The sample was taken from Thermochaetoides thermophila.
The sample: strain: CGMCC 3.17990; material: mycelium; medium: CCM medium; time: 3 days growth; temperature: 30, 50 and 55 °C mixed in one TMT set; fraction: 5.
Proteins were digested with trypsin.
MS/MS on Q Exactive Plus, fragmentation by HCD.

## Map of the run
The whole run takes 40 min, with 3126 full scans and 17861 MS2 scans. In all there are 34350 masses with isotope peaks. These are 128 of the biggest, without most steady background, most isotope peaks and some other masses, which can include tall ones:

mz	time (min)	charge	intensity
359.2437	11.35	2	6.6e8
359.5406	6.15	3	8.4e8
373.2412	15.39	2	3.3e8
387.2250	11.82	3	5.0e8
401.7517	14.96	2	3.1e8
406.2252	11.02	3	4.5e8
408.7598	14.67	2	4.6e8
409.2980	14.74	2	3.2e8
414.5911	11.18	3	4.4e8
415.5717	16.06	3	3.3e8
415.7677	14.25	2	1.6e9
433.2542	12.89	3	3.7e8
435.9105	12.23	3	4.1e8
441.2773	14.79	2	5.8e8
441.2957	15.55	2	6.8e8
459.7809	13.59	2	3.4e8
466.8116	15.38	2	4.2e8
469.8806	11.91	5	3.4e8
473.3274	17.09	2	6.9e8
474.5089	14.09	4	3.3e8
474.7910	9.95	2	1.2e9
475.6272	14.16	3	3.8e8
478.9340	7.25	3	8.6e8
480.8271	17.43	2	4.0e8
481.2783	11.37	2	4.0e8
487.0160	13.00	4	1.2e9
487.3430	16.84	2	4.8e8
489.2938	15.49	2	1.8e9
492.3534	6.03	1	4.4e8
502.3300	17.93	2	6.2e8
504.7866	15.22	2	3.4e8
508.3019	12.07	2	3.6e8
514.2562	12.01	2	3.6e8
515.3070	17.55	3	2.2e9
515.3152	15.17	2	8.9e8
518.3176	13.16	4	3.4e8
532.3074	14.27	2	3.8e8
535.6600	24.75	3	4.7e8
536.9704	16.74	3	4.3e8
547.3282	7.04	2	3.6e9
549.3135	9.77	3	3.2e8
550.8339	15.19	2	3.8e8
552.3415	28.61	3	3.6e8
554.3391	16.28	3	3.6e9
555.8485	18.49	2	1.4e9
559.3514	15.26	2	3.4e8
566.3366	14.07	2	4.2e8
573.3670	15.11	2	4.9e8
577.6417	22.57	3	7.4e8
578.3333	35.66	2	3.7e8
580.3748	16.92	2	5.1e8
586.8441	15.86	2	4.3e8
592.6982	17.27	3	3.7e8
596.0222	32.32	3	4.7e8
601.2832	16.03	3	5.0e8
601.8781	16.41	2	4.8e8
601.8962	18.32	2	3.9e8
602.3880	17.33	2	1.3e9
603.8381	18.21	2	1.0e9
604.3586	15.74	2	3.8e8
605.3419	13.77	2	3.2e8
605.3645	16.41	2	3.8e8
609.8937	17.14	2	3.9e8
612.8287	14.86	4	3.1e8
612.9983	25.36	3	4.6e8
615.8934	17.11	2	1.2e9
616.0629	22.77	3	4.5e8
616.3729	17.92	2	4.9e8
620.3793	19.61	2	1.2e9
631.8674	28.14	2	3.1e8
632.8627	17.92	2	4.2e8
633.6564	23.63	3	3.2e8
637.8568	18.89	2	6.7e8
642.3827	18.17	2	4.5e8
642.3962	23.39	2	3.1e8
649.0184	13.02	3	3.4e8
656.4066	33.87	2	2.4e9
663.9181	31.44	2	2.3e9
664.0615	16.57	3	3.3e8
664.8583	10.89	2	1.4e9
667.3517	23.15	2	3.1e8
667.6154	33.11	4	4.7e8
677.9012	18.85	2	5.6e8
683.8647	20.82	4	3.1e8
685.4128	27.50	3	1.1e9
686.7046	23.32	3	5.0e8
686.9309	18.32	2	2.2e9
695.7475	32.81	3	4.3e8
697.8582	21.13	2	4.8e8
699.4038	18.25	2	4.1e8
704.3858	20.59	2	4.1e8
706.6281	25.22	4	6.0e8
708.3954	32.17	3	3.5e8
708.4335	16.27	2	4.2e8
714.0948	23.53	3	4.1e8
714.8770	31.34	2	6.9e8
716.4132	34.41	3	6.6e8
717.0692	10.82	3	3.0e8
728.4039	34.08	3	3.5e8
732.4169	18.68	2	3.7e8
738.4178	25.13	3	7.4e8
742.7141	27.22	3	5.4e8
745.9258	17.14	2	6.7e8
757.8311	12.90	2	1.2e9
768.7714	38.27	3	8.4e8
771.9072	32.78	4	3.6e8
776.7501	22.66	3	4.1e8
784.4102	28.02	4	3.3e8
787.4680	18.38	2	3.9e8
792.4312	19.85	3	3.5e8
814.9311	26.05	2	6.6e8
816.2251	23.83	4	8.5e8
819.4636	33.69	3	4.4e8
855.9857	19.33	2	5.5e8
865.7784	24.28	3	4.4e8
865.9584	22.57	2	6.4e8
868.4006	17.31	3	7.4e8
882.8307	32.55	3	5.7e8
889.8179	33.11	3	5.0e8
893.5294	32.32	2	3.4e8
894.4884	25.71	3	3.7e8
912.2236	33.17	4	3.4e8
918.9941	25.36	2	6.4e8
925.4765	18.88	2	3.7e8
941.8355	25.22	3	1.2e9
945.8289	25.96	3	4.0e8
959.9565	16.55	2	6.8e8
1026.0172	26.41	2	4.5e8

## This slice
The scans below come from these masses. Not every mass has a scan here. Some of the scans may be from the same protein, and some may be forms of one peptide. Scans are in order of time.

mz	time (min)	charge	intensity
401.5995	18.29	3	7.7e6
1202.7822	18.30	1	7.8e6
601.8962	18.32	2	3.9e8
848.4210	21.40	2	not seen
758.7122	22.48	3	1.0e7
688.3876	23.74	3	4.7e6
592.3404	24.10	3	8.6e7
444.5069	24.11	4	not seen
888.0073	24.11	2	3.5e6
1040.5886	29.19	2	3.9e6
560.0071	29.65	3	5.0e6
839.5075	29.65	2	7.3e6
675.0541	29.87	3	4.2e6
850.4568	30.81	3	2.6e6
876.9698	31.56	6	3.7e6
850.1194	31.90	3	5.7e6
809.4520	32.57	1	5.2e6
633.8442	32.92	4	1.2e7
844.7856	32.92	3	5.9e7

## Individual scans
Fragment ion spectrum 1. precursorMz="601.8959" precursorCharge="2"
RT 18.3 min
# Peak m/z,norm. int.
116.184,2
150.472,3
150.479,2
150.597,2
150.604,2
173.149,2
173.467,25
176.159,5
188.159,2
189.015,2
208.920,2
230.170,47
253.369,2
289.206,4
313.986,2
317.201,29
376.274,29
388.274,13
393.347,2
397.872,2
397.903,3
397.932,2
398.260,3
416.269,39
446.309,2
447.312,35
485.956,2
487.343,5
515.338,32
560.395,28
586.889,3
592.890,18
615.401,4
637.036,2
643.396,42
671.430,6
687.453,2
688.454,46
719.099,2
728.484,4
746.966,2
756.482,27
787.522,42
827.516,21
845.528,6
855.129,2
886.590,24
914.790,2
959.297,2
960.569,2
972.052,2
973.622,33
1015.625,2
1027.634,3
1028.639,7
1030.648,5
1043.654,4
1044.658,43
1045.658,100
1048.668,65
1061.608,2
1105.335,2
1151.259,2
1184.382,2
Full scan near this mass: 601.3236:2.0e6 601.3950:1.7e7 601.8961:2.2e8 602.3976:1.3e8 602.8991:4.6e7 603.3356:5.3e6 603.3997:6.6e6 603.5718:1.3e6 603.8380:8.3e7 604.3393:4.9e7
Annotated peaks:
whole tag: 230.170
a1: 289.206
b1: 317.201
y1: 376.274
a2: 388.274
b2-H2O: 398.260
b2: 416.269
y2: 447.312
a3: 487.343
b3: 515.338
y3: 560.395
prec-H2O^2+: 592.890
a4: 615.401
b4: 643.396
y4-NH3: 671.430
y4: 688.454
a5: 728.484
b5: 756.482
y5: 787.522
b6: 827.516
y6: 886.590
Best match: (+229.16)-SVVQLAK(+229.16) - 99%

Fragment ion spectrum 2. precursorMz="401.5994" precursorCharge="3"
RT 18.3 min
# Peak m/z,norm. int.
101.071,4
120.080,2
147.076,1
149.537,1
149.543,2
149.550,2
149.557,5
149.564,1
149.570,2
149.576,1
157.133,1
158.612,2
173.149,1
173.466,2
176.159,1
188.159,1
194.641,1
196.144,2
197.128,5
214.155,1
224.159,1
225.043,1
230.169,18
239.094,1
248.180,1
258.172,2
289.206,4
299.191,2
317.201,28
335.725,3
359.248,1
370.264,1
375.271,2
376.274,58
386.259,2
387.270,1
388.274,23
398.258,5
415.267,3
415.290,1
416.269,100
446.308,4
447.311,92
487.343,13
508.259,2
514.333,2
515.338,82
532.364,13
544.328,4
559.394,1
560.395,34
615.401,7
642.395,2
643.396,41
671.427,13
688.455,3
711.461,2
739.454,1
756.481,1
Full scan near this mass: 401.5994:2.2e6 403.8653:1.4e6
Same neutral mass as scan 1, at another charge and at about the same time. Shared peaks include that scan's b2, b3, b4, b5, y1, y2, y3 and y4.
Annotated peaks:
imm. Q: 101.071
y2^2+: 224.159
whole tag: 230.169
a1: 289.206
b1: 317.201
y1-NH3: 359.248
y1: 376.274
a2: 388.274
b2-H2O: 398.258
b2: 416.269
y2: 447.311
a3: 487.343
b3: 515.338
y3: 560.395
a4: 615.401
b4: 643.396
y4-NH3: 671.427
y4: 688.455
b5-NH3: 739.454
b5: 756.481
Best match: (+229.16)-SVVQLAK(+229.16) - 99%

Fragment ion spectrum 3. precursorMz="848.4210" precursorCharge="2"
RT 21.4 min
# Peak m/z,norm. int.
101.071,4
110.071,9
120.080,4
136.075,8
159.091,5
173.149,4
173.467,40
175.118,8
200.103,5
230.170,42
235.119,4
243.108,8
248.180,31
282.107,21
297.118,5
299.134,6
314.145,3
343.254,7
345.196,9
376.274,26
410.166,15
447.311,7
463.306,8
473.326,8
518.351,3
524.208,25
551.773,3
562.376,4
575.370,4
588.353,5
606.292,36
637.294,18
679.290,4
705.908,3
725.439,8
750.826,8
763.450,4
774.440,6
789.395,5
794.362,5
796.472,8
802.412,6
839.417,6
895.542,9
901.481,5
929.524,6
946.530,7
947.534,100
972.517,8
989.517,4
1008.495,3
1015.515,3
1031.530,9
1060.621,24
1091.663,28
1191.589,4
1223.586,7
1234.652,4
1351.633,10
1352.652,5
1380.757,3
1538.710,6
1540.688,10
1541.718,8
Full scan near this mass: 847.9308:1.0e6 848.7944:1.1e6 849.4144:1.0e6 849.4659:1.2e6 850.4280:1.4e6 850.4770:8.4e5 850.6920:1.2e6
Annotated peaks:
y1: 175.118
whole tag: 230.170
b1: 345.196
b7: 789.395
y8: 794.362
prec-H2O^2+: 839.417
b9: 989.517
y10: 1008.495
b11: 1191.589
y13: 1223.586
y15: 1351.633
Best match: (+229.16)-DGAGSATLSMAMAGAR - 90%

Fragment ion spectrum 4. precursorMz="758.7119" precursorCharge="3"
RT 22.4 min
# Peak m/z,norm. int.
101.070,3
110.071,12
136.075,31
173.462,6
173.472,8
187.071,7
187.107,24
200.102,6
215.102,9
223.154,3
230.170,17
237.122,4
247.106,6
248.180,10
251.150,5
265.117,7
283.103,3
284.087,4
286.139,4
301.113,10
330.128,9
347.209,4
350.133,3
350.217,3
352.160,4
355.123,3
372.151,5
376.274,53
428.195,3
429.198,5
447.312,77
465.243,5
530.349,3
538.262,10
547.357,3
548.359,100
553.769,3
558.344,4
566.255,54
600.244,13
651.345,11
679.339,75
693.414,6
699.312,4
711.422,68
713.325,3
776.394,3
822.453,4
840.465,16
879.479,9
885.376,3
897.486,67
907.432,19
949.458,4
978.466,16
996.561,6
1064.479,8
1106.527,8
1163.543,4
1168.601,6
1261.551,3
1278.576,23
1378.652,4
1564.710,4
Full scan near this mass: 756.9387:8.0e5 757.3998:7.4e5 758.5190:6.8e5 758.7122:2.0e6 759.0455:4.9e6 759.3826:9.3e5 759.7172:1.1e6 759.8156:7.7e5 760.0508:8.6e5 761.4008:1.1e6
Annotated peaks:
imm. Q: 101.070
imm. H: 110.071
imm. Y: 136.075
internal GE: 187.071
a2: 187.107
internal AQ: 200.102
b2: 215.102
internal HI-CO: 223.154
whole tag: 230.170
internal YT-CO: 237.122
internal YT-H2O: 247.106
internal HI: 251.150
internal YT: 265.117
internal VGE: 286.139
internal QGD: 301.113
b3: 330.128
y4-H2O^2+: 347.209
internal GEY: 350.133
internal VHI: 350.217
internal DVH: 352.160
internal AQGD: 372.151
y1: 376.274
internal PMAQ: 428.195
b4: 429.198
y2: 447.312
internal DVHI: 465.243
y3-H2O: 530.349
a5: 538.262
y3: 548.359
b10^2+: 553.769
b5: 566.255
internal PMAQGD: 600.244
a6: 651.345
b6: 679.339
y4-H2O: 693.414
y4: 711.422
b7: 776.394
y5-H2O: 822.453
y5: 840.465
y6-H2O: 879.479
y6: 897.486
b8: 907.432
b9: 978.466
y7: 996.561
b10: 1106.527
b11: 1163.543
y9: 1168.601
b12-NH3: 1261.551
b12: 1278.576
Best match: DVDVHIPMAQGDVGEYTAK(+229.16) - 99%

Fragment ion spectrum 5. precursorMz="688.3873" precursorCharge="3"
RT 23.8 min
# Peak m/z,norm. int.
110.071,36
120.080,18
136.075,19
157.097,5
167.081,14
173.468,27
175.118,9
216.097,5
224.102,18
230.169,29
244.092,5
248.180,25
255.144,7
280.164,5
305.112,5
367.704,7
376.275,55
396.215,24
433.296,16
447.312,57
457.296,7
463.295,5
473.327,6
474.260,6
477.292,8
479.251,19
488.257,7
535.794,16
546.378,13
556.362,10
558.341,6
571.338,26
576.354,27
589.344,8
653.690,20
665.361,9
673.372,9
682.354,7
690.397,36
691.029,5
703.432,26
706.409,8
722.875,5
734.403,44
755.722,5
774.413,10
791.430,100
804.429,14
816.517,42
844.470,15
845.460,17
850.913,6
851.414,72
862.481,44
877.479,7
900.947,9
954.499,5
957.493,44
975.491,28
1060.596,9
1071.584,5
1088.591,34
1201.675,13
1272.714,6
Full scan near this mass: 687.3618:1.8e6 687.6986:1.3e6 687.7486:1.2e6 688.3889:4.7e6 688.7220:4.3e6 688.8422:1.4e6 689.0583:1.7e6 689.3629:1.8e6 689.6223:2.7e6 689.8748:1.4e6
Annotated peaks:
imm. Y: 136.075
internal TN: 216.097
whole tag: 230.169
internal NE: 244.092
y3-NH3^2+: 280.164
y1: 376.275
y2: 447.312
b3: 457.296
y3-H2O: 558.341
b4: 571.338
y3: 576.354
y4-NH3: 673.372
y4: 690.397
a5: 706.409
b5: 734.403
b6: 791.430
y6-H2O: 844.470
y6-NH3: 845.460
y6: 862.481
b8-H2O: 957.493
a9: 1060.596
b9: 1088.591
b10: 1201.675
b11: 1272.714
Best match: (+229.16)-VGANYGPSLLATNEAK(+229.16) - 99%

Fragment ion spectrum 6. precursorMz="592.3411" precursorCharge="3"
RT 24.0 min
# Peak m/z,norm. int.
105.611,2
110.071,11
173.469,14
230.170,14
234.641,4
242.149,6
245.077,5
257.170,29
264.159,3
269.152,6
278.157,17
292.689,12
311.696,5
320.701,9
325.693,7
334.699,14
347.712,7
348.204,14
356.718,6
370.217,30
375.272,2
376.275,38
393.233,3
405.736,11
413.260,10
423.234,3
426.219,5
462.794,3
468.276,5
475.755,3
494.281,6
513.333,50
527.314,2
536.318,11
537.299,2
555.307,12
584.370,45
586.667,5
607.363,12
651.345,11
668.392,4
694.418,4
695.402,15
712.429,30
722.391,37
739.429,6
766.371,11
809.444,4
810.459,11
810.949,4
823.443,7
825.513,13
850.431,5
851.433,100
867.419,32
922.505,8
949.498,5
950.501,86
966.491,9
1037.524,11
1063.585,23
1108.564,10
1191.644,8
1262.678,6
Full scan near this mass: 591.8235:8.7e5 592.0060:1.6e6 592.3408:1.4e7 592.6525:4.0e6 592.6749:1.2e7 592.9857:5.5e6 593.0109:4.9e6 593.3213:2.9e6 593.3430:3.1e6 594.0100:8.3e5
Annotated peaks:
imm. H: 110.071
whole tag: 230.170
internal IQ: 242.149
internal DE: 245.077
y2^2+: 257.170
y3^2+: 292.689
y4-NH3^2+: 348.204
y4^2+: 356.718
y1: 376.275
b1: 393.233
y5^2+: 413.260
y6^2+: 462.794
b2: 494.281
y2: 513.333
y7^2+: 527.314
y3: 584.370
prec-NH3^3+: 586.667
b3: 607.363
y4-H2O: 694.418
y4-NH3: 695.402
y4: 712.429
b4: 722.391
a5: 823.443
y5: 825.513
b5: 851.433
a6: 922.505
b6: 950.501
b7: 1063.585
b8: 1191.644
b9: 1262.678
Best match: (+229.16)-YTIDEVIQAHK(+229.16) - 99%

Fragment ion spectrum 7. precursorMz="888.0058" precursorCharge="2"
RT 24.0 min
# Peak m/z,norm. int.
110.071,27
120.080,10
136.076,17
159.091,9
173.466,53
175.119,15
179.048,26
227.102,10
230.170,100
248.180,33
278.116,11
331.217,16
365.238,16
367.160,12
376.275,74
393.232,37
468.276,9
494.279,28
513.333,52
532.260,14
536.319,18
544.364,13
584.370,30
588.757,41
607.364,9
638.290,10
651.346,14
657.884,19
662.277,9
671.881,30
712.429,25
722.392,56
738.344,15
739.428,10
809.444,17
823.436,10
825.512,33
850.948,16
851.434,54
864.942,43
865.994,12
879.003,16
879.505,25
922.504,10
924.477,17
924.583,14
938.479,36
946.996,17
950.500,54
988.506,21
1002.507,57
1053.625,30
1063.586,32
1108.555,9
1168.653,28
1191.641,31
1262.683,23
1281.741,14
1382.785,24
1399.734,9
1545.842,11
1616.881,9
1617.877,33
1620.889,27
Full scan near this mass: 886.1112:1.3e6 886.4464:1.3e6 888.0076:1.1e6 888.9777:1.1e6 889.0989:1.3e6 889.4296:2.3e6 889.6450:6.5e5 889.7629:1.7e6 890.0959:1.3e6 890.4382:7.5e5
Same neutral mass as scan 6, at another charge and at about the same time. Shared peaks include that scan's b7, b8, b9, y1, y2, y3, y4 and y5.
Annotated peaks:
imm. H: 110.071
imm. Y: 136.076
whole tag: 230.170
a1: 365.238
y1: 376.275
b1: 393.232
b2: 494.279
y2: 513.333
y3: 584.370
b3: 607.364
y4: 712.429
b4: 722.392
a5: 823.436
y5: 825.512
b5: 851.434
prec-H2O^2+: 879.003
prec-H2O^2+ isotope: 879.505
a6: 922.504
y6: 924.583
b6: 950.500
y7: 1053.625
b7: 1063.586
y8: 1168.653
b8: 1191.641
b9: 1262.683
y9: 1281.741
y10: 1382.785
b10: 1399.734
Best match: (+229.16)-YTIDEVIQAHK(+229.16) - 99%

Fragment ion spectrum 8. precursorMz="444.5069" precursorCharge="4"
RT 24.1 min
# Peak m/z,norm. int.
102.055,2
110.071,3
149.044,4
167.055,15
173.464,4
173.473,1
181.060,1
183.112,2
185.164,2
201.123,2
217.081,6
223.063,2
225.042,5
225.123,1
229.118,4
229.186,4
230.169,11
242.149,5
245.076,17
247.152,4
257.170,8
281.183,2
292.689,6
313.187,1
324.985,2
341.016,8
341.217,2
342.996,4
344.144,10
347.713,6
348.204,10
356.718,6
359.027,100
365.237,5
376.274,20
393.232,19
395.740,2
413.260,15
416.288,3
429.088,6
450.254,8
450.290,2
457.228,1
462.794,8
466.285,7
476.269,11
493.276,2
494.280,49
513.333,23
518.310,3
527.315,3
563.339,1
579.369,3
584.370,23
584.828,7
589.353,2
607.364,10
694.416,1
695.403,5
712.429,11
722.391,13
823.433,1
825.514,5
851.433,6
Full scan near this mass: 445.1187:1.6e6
The same neutral mass as scan 7, at another charge and at about the same time. Recurring here: that scan's b3, b4, b5, y1, y2, y3, y4 and y5.
Annotated peaks:
imm. E: 102.055
imm. H: 110.071
internal ID-CO: 201.123
internal DE-CO: 217.081
internal ID: 229.118
whole tag: 230.169
internal IQ: 242.149
internal DE: 245.076
y2^2+: 257.170
y3^2+: 292.689
internal IQA: 313.187
internal VIQ: 341.217
internal DEV: 344.144
y4-NH3^2+: 348.204
y4^2+: 356.718
a1: 365.237
y1: 376.274
b1: 393.232
y5^2+: 413.260
internal IDEV: 457.228
y6^2+: 462.794
a2: 466.285
b2-H2O: 476.269
b2: 494.280
y2: 513.333
y7-H2O^2+: 518.310
y7^2+: 527.315
a3: 579.369
y3: 584.370
y8^2+: 584.828
b3-H2O: 589.353
b3: 607.364
y4-H2O: 694.416
y4-NH3: 695.403
y4: 712.429
b4: 722.391
a5: 823.433
y5: 825.514
b5: 851.433
Best match: (+229.16)-YTIDEVIQAHK(+229.16) - 99%

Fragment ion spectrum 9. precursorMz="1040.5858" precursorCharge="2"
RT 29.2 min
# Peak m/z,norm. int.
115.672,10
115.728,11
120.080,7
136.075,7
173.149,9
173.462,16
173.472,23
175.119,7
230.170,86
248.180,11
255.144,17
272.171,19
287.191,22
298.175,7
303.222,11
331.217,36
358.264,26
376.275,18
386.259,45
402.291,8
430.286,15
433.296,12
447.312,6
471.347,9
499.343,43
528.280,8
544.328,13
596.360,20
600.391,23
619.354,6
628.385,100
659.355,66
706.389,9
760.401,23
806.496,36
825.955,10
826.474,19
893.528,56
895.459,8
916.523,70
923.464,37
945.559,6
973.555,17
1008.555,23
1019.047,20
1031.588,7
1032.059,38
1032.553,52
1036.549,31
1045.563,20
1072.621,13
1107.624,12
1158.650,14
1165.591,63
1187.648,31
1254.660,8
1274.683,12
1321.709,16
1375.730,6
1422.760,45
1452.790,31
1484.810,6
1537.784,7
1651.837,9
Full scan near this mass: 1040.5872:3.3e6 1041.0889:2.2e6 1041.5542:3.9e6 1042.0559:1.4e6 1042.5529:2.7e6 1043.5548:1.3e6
Annotated peaks: no assignments
Best match: unknown

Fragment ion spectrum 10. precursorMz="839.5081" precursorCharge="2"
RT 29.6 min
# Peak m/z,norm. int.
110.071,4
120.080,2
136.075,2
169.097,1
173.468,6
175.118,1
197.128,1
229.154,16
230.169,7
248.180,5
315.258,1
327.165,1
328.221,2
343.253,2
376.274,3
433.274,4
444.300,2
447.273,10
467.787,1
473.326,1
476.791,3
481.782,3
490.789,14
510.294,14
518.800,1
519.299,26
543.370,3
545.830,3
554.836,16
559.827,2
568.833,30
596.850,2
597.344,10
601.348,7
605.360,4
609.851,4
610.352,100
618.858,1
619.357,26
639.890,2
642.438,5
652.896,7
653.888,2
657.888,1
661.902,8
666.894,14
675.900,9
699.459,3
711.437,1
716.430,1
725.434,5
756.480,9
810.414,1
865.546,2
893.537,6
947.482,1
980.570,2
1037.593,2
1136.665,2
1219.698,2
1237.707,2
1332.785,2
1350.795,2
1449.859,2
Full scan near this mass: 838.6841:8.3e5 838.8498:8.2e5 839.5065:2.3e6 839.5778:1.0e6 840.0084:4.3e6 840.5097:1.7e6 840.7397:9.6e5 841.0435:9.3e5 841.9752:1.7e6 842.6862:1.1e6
Annotated peaks:
imm. H: 110.071
internal VP: 197.128
y2: 229.154
whole tag: 230.169
a1: 315.258
y3: 328.221
b1: 343.253
b2: 444.300
b7^2+: 447.273
b8-H2O^2+: 481.782
b8^2+: 490.789
b9-H2O^2+: 510.294
b9^2+: 519.299
b3: 543.370
b10-H2O^2+: 559.827
b10^2+: 568.833
b11-H2O^2+: 610.352
b11^2+: 619.357
b4: 642.438
b12-H2O^2+: 666.894
b12^2+: 675.900
b5: 699.459
b13-H2O^2+: 716.430
b13^2+: 725.434
b6: 756.480
a7: 865.546
b7: 893.537
b8: 980.570
b9: 1037.593
b10: 1136.665
b11-H2O: 1219.698
b11: 1237.707
b12-H2O: 1332.785
b12: 1350.795
b13: 1449.859
Best match: (+229.16)-ITVVGGHSGVTIVPL - 99%

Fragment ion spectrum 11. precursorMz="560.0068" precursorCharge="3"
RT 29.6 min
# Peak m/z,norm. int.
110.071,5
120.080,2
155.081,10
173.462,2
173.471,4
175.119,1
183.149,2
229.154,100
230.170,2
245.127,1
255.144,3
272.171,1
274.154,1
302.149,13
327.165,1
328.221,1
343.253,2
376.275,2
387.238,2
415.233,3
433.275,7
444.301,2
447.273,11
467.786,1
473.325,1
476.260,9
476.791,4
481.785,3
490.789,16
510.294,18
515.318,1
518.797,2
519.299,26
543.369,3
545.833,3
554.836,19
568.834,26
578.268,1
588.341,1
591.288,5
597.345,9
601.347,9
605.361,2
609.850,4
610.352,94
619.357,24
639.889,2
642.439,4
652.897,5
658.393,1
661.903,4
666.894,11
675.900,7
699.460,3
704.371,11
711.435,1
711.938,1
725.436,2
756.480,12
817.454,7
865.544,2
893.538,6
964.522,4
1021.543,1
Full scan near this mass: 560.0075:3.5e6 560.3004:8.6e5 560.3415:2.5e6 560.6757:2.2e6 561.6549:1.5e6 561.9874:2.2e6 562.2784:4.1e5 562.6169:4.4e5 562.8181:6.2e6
Same neutral mass as scan 10, at another charge and at about the same time. Shared peaks include scan 10's b8^2+, b9^2+, b10^2+, b11^2+, b12^2+, b13^2+, y2 and y3.
Annotated peaks:
imm. H: 110.071
y2: 229.154
whole tag: 230.170
y3: 328.221
b1: 343.253
b2: 444.301
b7^2+: 447.273
b8-H2O^2+: 481.785
b8^2+: 490.789
b9-H2O^2+: 510.294
b9^2+: 519.299
b3: 543.369
b10^2+: 568.834
b11-H2O^2+: 610.352
b11^2+: 619.357
b4: 642.439
b12-H2O^2+: 666.894
b12^2+: 675.900
b5: 699.460
b13^2+: 725.436
b6: 756.480
a7: 865.544
b7: 893.538
Best match: (+229.16)-ITVVGGHSGVTIVPL - 99%

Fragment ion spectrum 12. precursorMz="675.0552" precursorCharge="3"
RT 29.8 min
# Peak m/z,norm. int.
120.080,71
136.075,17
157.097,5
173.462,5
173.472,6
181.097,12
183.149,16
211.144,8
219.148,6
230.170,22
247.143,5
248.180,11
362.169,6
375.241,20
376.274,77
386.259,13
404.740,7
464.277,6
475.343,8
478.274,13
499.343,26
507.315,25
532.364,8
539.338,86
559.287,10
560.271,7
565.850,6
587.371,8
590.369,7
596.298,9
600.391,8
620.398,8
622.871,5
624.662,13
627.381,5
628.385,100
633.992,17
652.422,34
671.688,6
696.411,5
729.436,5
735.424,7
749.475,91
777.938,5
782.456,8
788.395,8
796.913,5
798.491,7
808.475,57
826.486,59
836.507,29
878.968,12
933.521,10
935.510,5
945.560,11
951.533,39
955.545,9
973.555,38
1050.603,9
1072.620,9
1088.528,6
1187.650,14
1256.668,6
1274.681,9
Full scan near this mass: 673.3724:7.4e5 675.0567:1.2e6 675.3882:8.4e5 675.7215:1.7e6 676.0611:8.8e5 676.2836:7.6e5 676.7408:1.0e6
Annotated peaks:
imm. F: 120.080
imm. Y: 136.075
internal PL-CO: 183.149
internal PL: 211.144
internal FV-CO: 219.148
whole tag: 230.170
internal FV: 247.143
internal FVD: 362.169
y4^2+: 375.241
y1: 376.274
b2: 386.259
b3: 499.343
y2: 539.338
internal PTFVD: 560.271
a4: 600.391
b4: 628.385
y3: 652.422
y4: 749.475
a6: 798.491
b6-H2O: 808.475
b6: 826.486
y5: 836.507
y6-H2O: 933.521
a7: 945.560
y6: 951.533
b7-H2O: 955.545
b7: 973.555
y7: 1050.603
b8: 1072.620
b9: 1187.650
b10-H2O: 1256.668
b10: 1274.681
Best match: (+229.16)-GVIEPTFVDSPLYK(+229.16) - 99%

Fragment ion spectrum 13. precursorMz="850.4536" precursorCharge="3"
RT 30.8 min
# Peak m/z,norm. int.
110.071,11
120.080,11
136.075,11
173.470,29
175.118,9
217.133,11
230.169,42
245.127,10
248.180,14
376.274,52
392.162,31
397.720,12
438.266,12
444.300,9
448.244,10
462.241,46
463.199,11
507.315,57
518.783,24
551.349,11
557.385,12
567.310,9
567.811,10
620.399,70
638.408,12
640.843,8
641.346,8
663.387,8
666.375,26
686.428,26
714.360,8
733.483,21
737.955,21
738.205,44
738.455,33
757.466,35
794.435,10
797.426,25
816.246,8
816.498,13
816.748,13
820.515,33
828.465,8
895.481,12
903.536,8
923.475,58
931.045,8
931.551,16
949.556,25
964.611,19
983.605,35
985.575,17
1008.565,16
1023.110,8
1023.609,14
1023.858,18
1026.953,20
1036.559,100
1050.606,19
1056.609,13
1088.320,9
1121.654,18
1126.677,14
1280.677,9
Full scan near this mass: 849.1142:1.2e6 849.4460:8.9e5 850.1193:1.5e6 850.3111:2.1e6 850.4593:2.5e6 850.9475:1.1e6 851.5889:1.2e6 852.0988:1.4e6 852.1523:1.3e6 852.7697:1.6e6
Annotated peaks:
imm. H: 110.071
imm. F: 120.080
internal PF-CO: 217.133
whole tag: 230.169
internal PF: 245.127
y1: 376.274
internal PFM(+15.99): 392.162
b5^2+: 397.720
b2: 438.266
b6^2+: 462.241
internal PFM(+15.99)A: 463.199
y2: 507.315
b7^2+: 518.783
b3: 551.349
b8^2+: 567.310
b8^2+ isotope: 567.811
y3: 620.399
b9^2+: 640.843
b9^2+ isotope: 641.346
b4: 666.375
b10^2+: 714.360
y4: 733.483
b5: 794.435
y5: 820.515
a6: 895.481
b6: 923.475
y6-H2O: 931.551
y6: 949.556
a7: 1008.565
b7: 1036.559
y7: 1050.606
b9: 1280.677
Best match: (+229.16)-AHIDQELPFM(+15.99)ATESILMK(+229.16) via the M+1 peak - 99%

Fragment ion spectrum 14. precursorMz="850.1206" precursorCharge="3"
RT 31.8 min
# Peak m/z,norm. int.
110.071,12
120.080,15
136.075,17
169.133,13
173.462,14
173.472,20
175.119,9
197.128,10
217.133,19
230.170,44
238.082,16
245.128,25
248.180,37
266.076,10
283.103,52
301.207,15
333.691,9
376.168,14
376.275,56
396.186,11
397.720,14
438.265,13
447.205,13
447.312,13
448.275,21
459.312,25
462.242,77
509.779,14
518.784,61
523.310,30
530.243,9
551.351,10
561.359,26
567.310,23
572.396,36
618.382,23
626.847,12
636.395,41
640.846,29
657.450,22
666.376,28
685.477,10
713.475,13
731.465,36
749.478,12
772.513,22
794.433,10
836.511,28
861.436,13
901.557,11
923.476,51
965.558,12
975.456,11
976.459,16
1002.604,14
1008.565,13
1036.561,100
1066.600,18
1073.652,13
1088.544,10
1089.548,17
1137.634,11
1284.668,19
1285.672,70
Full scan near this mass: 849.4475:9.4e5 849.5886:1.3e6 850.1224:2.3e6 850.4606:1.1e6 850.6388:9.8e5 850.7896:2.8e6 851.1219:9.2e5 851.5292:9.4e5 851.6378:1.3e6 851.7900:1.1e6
Annotated peaks:
imm. H: 110.071
imm. F: 120.080
internal PF-CO: 217.133
whole tag: 230.170
internal PF: 245.128
b1: 301.207
b4^2+: 333.691
internal PFM: 376.168
y1: 376.275
b5^2+: 397.720
b2: 438.265
internal PFMA: 447.205
y2-CH4SO: 459.312
b6^2+: 462.242
b7-H2O^2+: 509.779
b7^2+: 518.784
y2: 523.310
b3: 551.351
b8^2+: 567.310
y3-CH4SO: 572.396
y3-H2O: 618.382
y3: 636.395
b9^2+: 640.846
b4: 666.376
y4-CH4SO: 685.477
y4-H2O: 731.465
y4: 749.478
y5-CH4SO: 772.513
b5: 794.433
y5: 836.511
y6-CH4SO: 901.557
b6: 923.476
y6: 965.558
y7-CH4SO: 1002.604
a7: 1008.565
b7: 1036.561
y7: 1066.600
y8: 1137.634
Best match: (+229.16)-AHIDQELPFMATESILM(+15.99)K(+229.16) - 99%

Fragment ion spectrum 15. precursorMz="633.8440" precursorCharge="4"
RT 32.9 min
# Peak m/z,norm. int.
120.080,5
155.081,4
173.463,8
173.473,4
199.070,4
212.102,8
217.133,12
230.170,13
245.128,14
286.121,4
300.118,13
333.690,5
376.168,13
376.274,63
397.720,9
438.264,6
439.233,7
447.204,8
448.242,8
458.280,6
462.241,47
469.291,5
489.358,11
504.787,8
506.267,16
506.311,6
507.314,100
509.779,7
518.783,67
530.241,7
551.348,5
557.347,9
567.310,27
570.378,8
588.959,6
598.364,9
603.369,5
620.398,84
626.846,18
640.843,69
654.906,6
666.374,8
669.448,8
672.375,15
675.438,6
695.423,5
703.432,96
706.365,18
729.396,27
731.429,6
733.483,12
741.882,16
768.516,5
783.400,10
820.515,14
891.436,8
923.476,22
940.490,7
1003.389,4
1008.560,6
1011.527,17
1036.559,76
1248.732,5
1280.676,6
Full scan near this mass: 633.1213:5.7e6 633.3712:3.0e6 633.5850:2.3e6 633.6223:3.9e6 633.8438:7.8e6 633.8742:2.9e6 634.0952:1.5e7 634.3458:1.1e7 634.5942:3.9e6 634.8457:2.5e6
Against scan 14, the neutral mass is about 15.99 Da lighter. Shared peaks include that scan's b5^2+, b6, b6^2+, b7, b7^2+, b8^2+, b9^2+ and y1. Moved by the same mass: that scan's y2 to 507.314, y3 to 620.398, y4 to 733.483, y5 to 820.515.
Annotated peaks:
imm. F: 120.080
internal PF-CO: 217.133
whole tag: 230.170
internal PF: 245.128
b4^2+: 333.690
internal PFM: 376.168
y1: 376.274
b5^2+: 397.720
b2: 438.264
internal PFMA: 447.204
b6^2+: 462.241
y2: 507.314
b7-H2O^2+: 509.779
b7^2+: 518.783
b3: 551.348
b8^2+: 567.310
y3-NH3: 603.369
y3: 620.398
y9^2+: 626.846
b9^2+: 640.843
b4: 666.374
b10^2+: 706.365
y4: 733.483
b11^2+: 741.882
b12-H2O^2+: 783.400
y5: 820.515
b14-H2O^2+: 891.436
b6: 923.476
a7: 1008.560
b7: 1036.559
b9: 1280.676
Best match: (+229.16)-AHIDQELPFMATESILMK(+229.16) - 99%

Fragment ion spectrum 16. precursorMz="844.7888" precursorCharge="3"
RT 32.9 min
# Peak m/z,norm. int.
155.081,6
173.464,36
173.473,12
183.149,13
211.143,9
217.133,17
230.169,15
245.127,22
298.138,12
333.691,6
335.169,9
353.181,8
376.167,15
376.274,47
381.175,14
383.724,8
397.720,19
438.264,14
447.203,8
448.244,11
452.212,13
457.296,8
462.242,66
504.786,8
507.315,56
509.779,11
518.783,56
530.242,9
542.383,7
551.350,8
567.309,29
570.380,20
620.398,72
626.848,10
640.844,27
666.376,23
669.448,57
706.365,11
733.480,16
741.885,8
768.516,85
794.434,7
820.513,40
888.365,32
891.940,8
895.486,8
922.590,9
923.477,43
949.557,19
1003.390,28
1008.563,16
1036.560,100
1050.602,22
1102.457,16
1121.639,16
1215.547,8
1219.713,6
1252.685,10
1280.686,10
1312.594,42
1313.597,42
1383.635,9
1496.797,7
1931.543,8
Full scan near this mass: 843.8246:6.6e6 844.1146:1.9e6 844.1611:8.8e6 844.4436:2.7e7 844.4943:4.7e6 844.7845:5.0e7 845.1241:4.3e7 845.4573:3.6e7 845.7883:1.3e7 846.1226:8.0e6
The same neutral mass as scan 15, at another charge and at about the same time. Shared peaks include scan 15's b10^2+, b11^2+, y1, y2, y3, y4, y5 and y9^2+.
Annotated peaks:
internal LP-CO: 183.149
internal LP: 211.143
internal PF-CO: 217.133
whole tag: 230.169
internal PF: 245.127
b4^2+: 333.691
internal PFM: 376.167
y1: 376.274
b5^2+: 397.720
b2: 438.264
internal PFMA: 447.203
b6^2+: 462.242
y2: 507.315
b7-H2O^2+: 509.779
b7^2+: 518.783
b3: 551.350
b8^2+: 567.309
y3: 620.398
y9^2+: 626.848
b9^2+: 640.844
b4: 666.376
b10^2+: 706.365
y4: 733.480
b11^2+: 741.885
b5: 794.434
y5: 820.513
a6: 895.486
b6: 923.477
y6: 949.557
a7: 1008.563
b7: 1036.560
y7: 1050.602
y8: 1121.639
y9: 1252.685
b9: 1280.686
y11: 1496.797
Best match: (+229.16)-AHIDQELPFMATESILMK(+229.16) - 99%

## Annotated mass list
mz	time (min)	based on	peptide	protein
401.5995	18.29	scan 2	(+229.16)-SVVQLAK(+229.16)	Branched-chain-amino-acid aminotransferase (G0SE93)
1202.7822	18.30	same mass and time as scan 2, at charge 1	(+229.16)-SVVQLAK(+229.16)	Branched-chain-amino-acid aminotransferase (G0SE93)
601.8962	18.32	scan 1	(+229.16)-SVVQLAK(+229.16)	Branched-chain-amino-acid aminotransferase (G0SE93)
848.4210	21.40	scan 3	(+229.16)-DGAGSATLSMAMAGAR	Malate dehydrogenase (G0S4Z3)
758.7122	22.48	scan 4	DVDVHIPMAQGDVGEYTAK(+229.16)	Branched-chain-amino-acid aminotransferase (G0SE93)
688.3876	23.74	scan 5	(+229.16)-VGANYGPSLLATNEAK(+229.16)	Branched-chain-amino-acid aminotransferase (G0SE93)
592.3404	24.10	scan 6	(+229.16)-YTIDEVIQAHK(+229.16)	Branched-chain-amino-acid aminotransferase (G0SE93)
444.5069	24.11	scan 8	(+229.16)-YTIDEVIQAHK(+229.16)	Branched-chain-amino-acid aminotransferase (G0SE93)
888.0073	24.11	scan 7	(+229.16)-YTIDEVIQAHK(+229.16)	Branched-chain-amino-acid aminotransferase (G0SE93)
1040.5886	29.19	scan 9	unknown	-
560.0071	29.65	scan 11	(+229.16)-ITVVGGHSGVTIVPL	Malate dehydrogenase (G0S4Z3)
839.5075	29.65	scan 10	(+229.16)-ITVVGGHSGVTIVPL	Malate dehydrogenase (G0S4Z3)
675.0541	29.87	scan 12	(+229.16)-GVIEPTFVDSPLYK(+229.16)	Malate dehydrogenase (G0S4Z3)
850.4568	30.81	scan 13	(+229.16)-AHIDQELPFM(+15.99)ATESILMK(+229.16) via the M+1 peak	Adenylosuccinate lyase (G0S543)
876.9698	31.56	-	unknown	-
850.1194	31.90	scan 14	(+229.16)-AHIDQELPFMATESILM(+15.99)K(+229.16)	Adenylosuccinate lyase (G0S543)
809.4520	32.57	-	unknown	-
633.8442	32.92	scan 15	(+229.16)-AHIDQELPFMATESILMK(+229.16)	Adenylosuccinate lyase (G0S543)
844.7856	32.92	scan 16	(+229.16)-AHIDQELPFMATESILMK(+229.16)	Adenylosuccinate lyase (G0S543)

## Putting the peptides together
- Scans 1, 2, 4, 5, 6, 7 and 8: 4 peptides of Branched-chain-amino-acid aminotransferase (CTHT_0062930, G0SE93, Chaetomium thermophilum). These scans cover residues 245-260, 316-322, 336-346 and 372-390 of its 415 residues.
- Scans 3, 10, 11 and 12: 3 peptides of Malate dehydrogenase (CTHT_0032190, G0S4Z3, Chaetomium thermophilum). These scans cover residues 190-204, 235-250 and 264-277 of its 336 residues.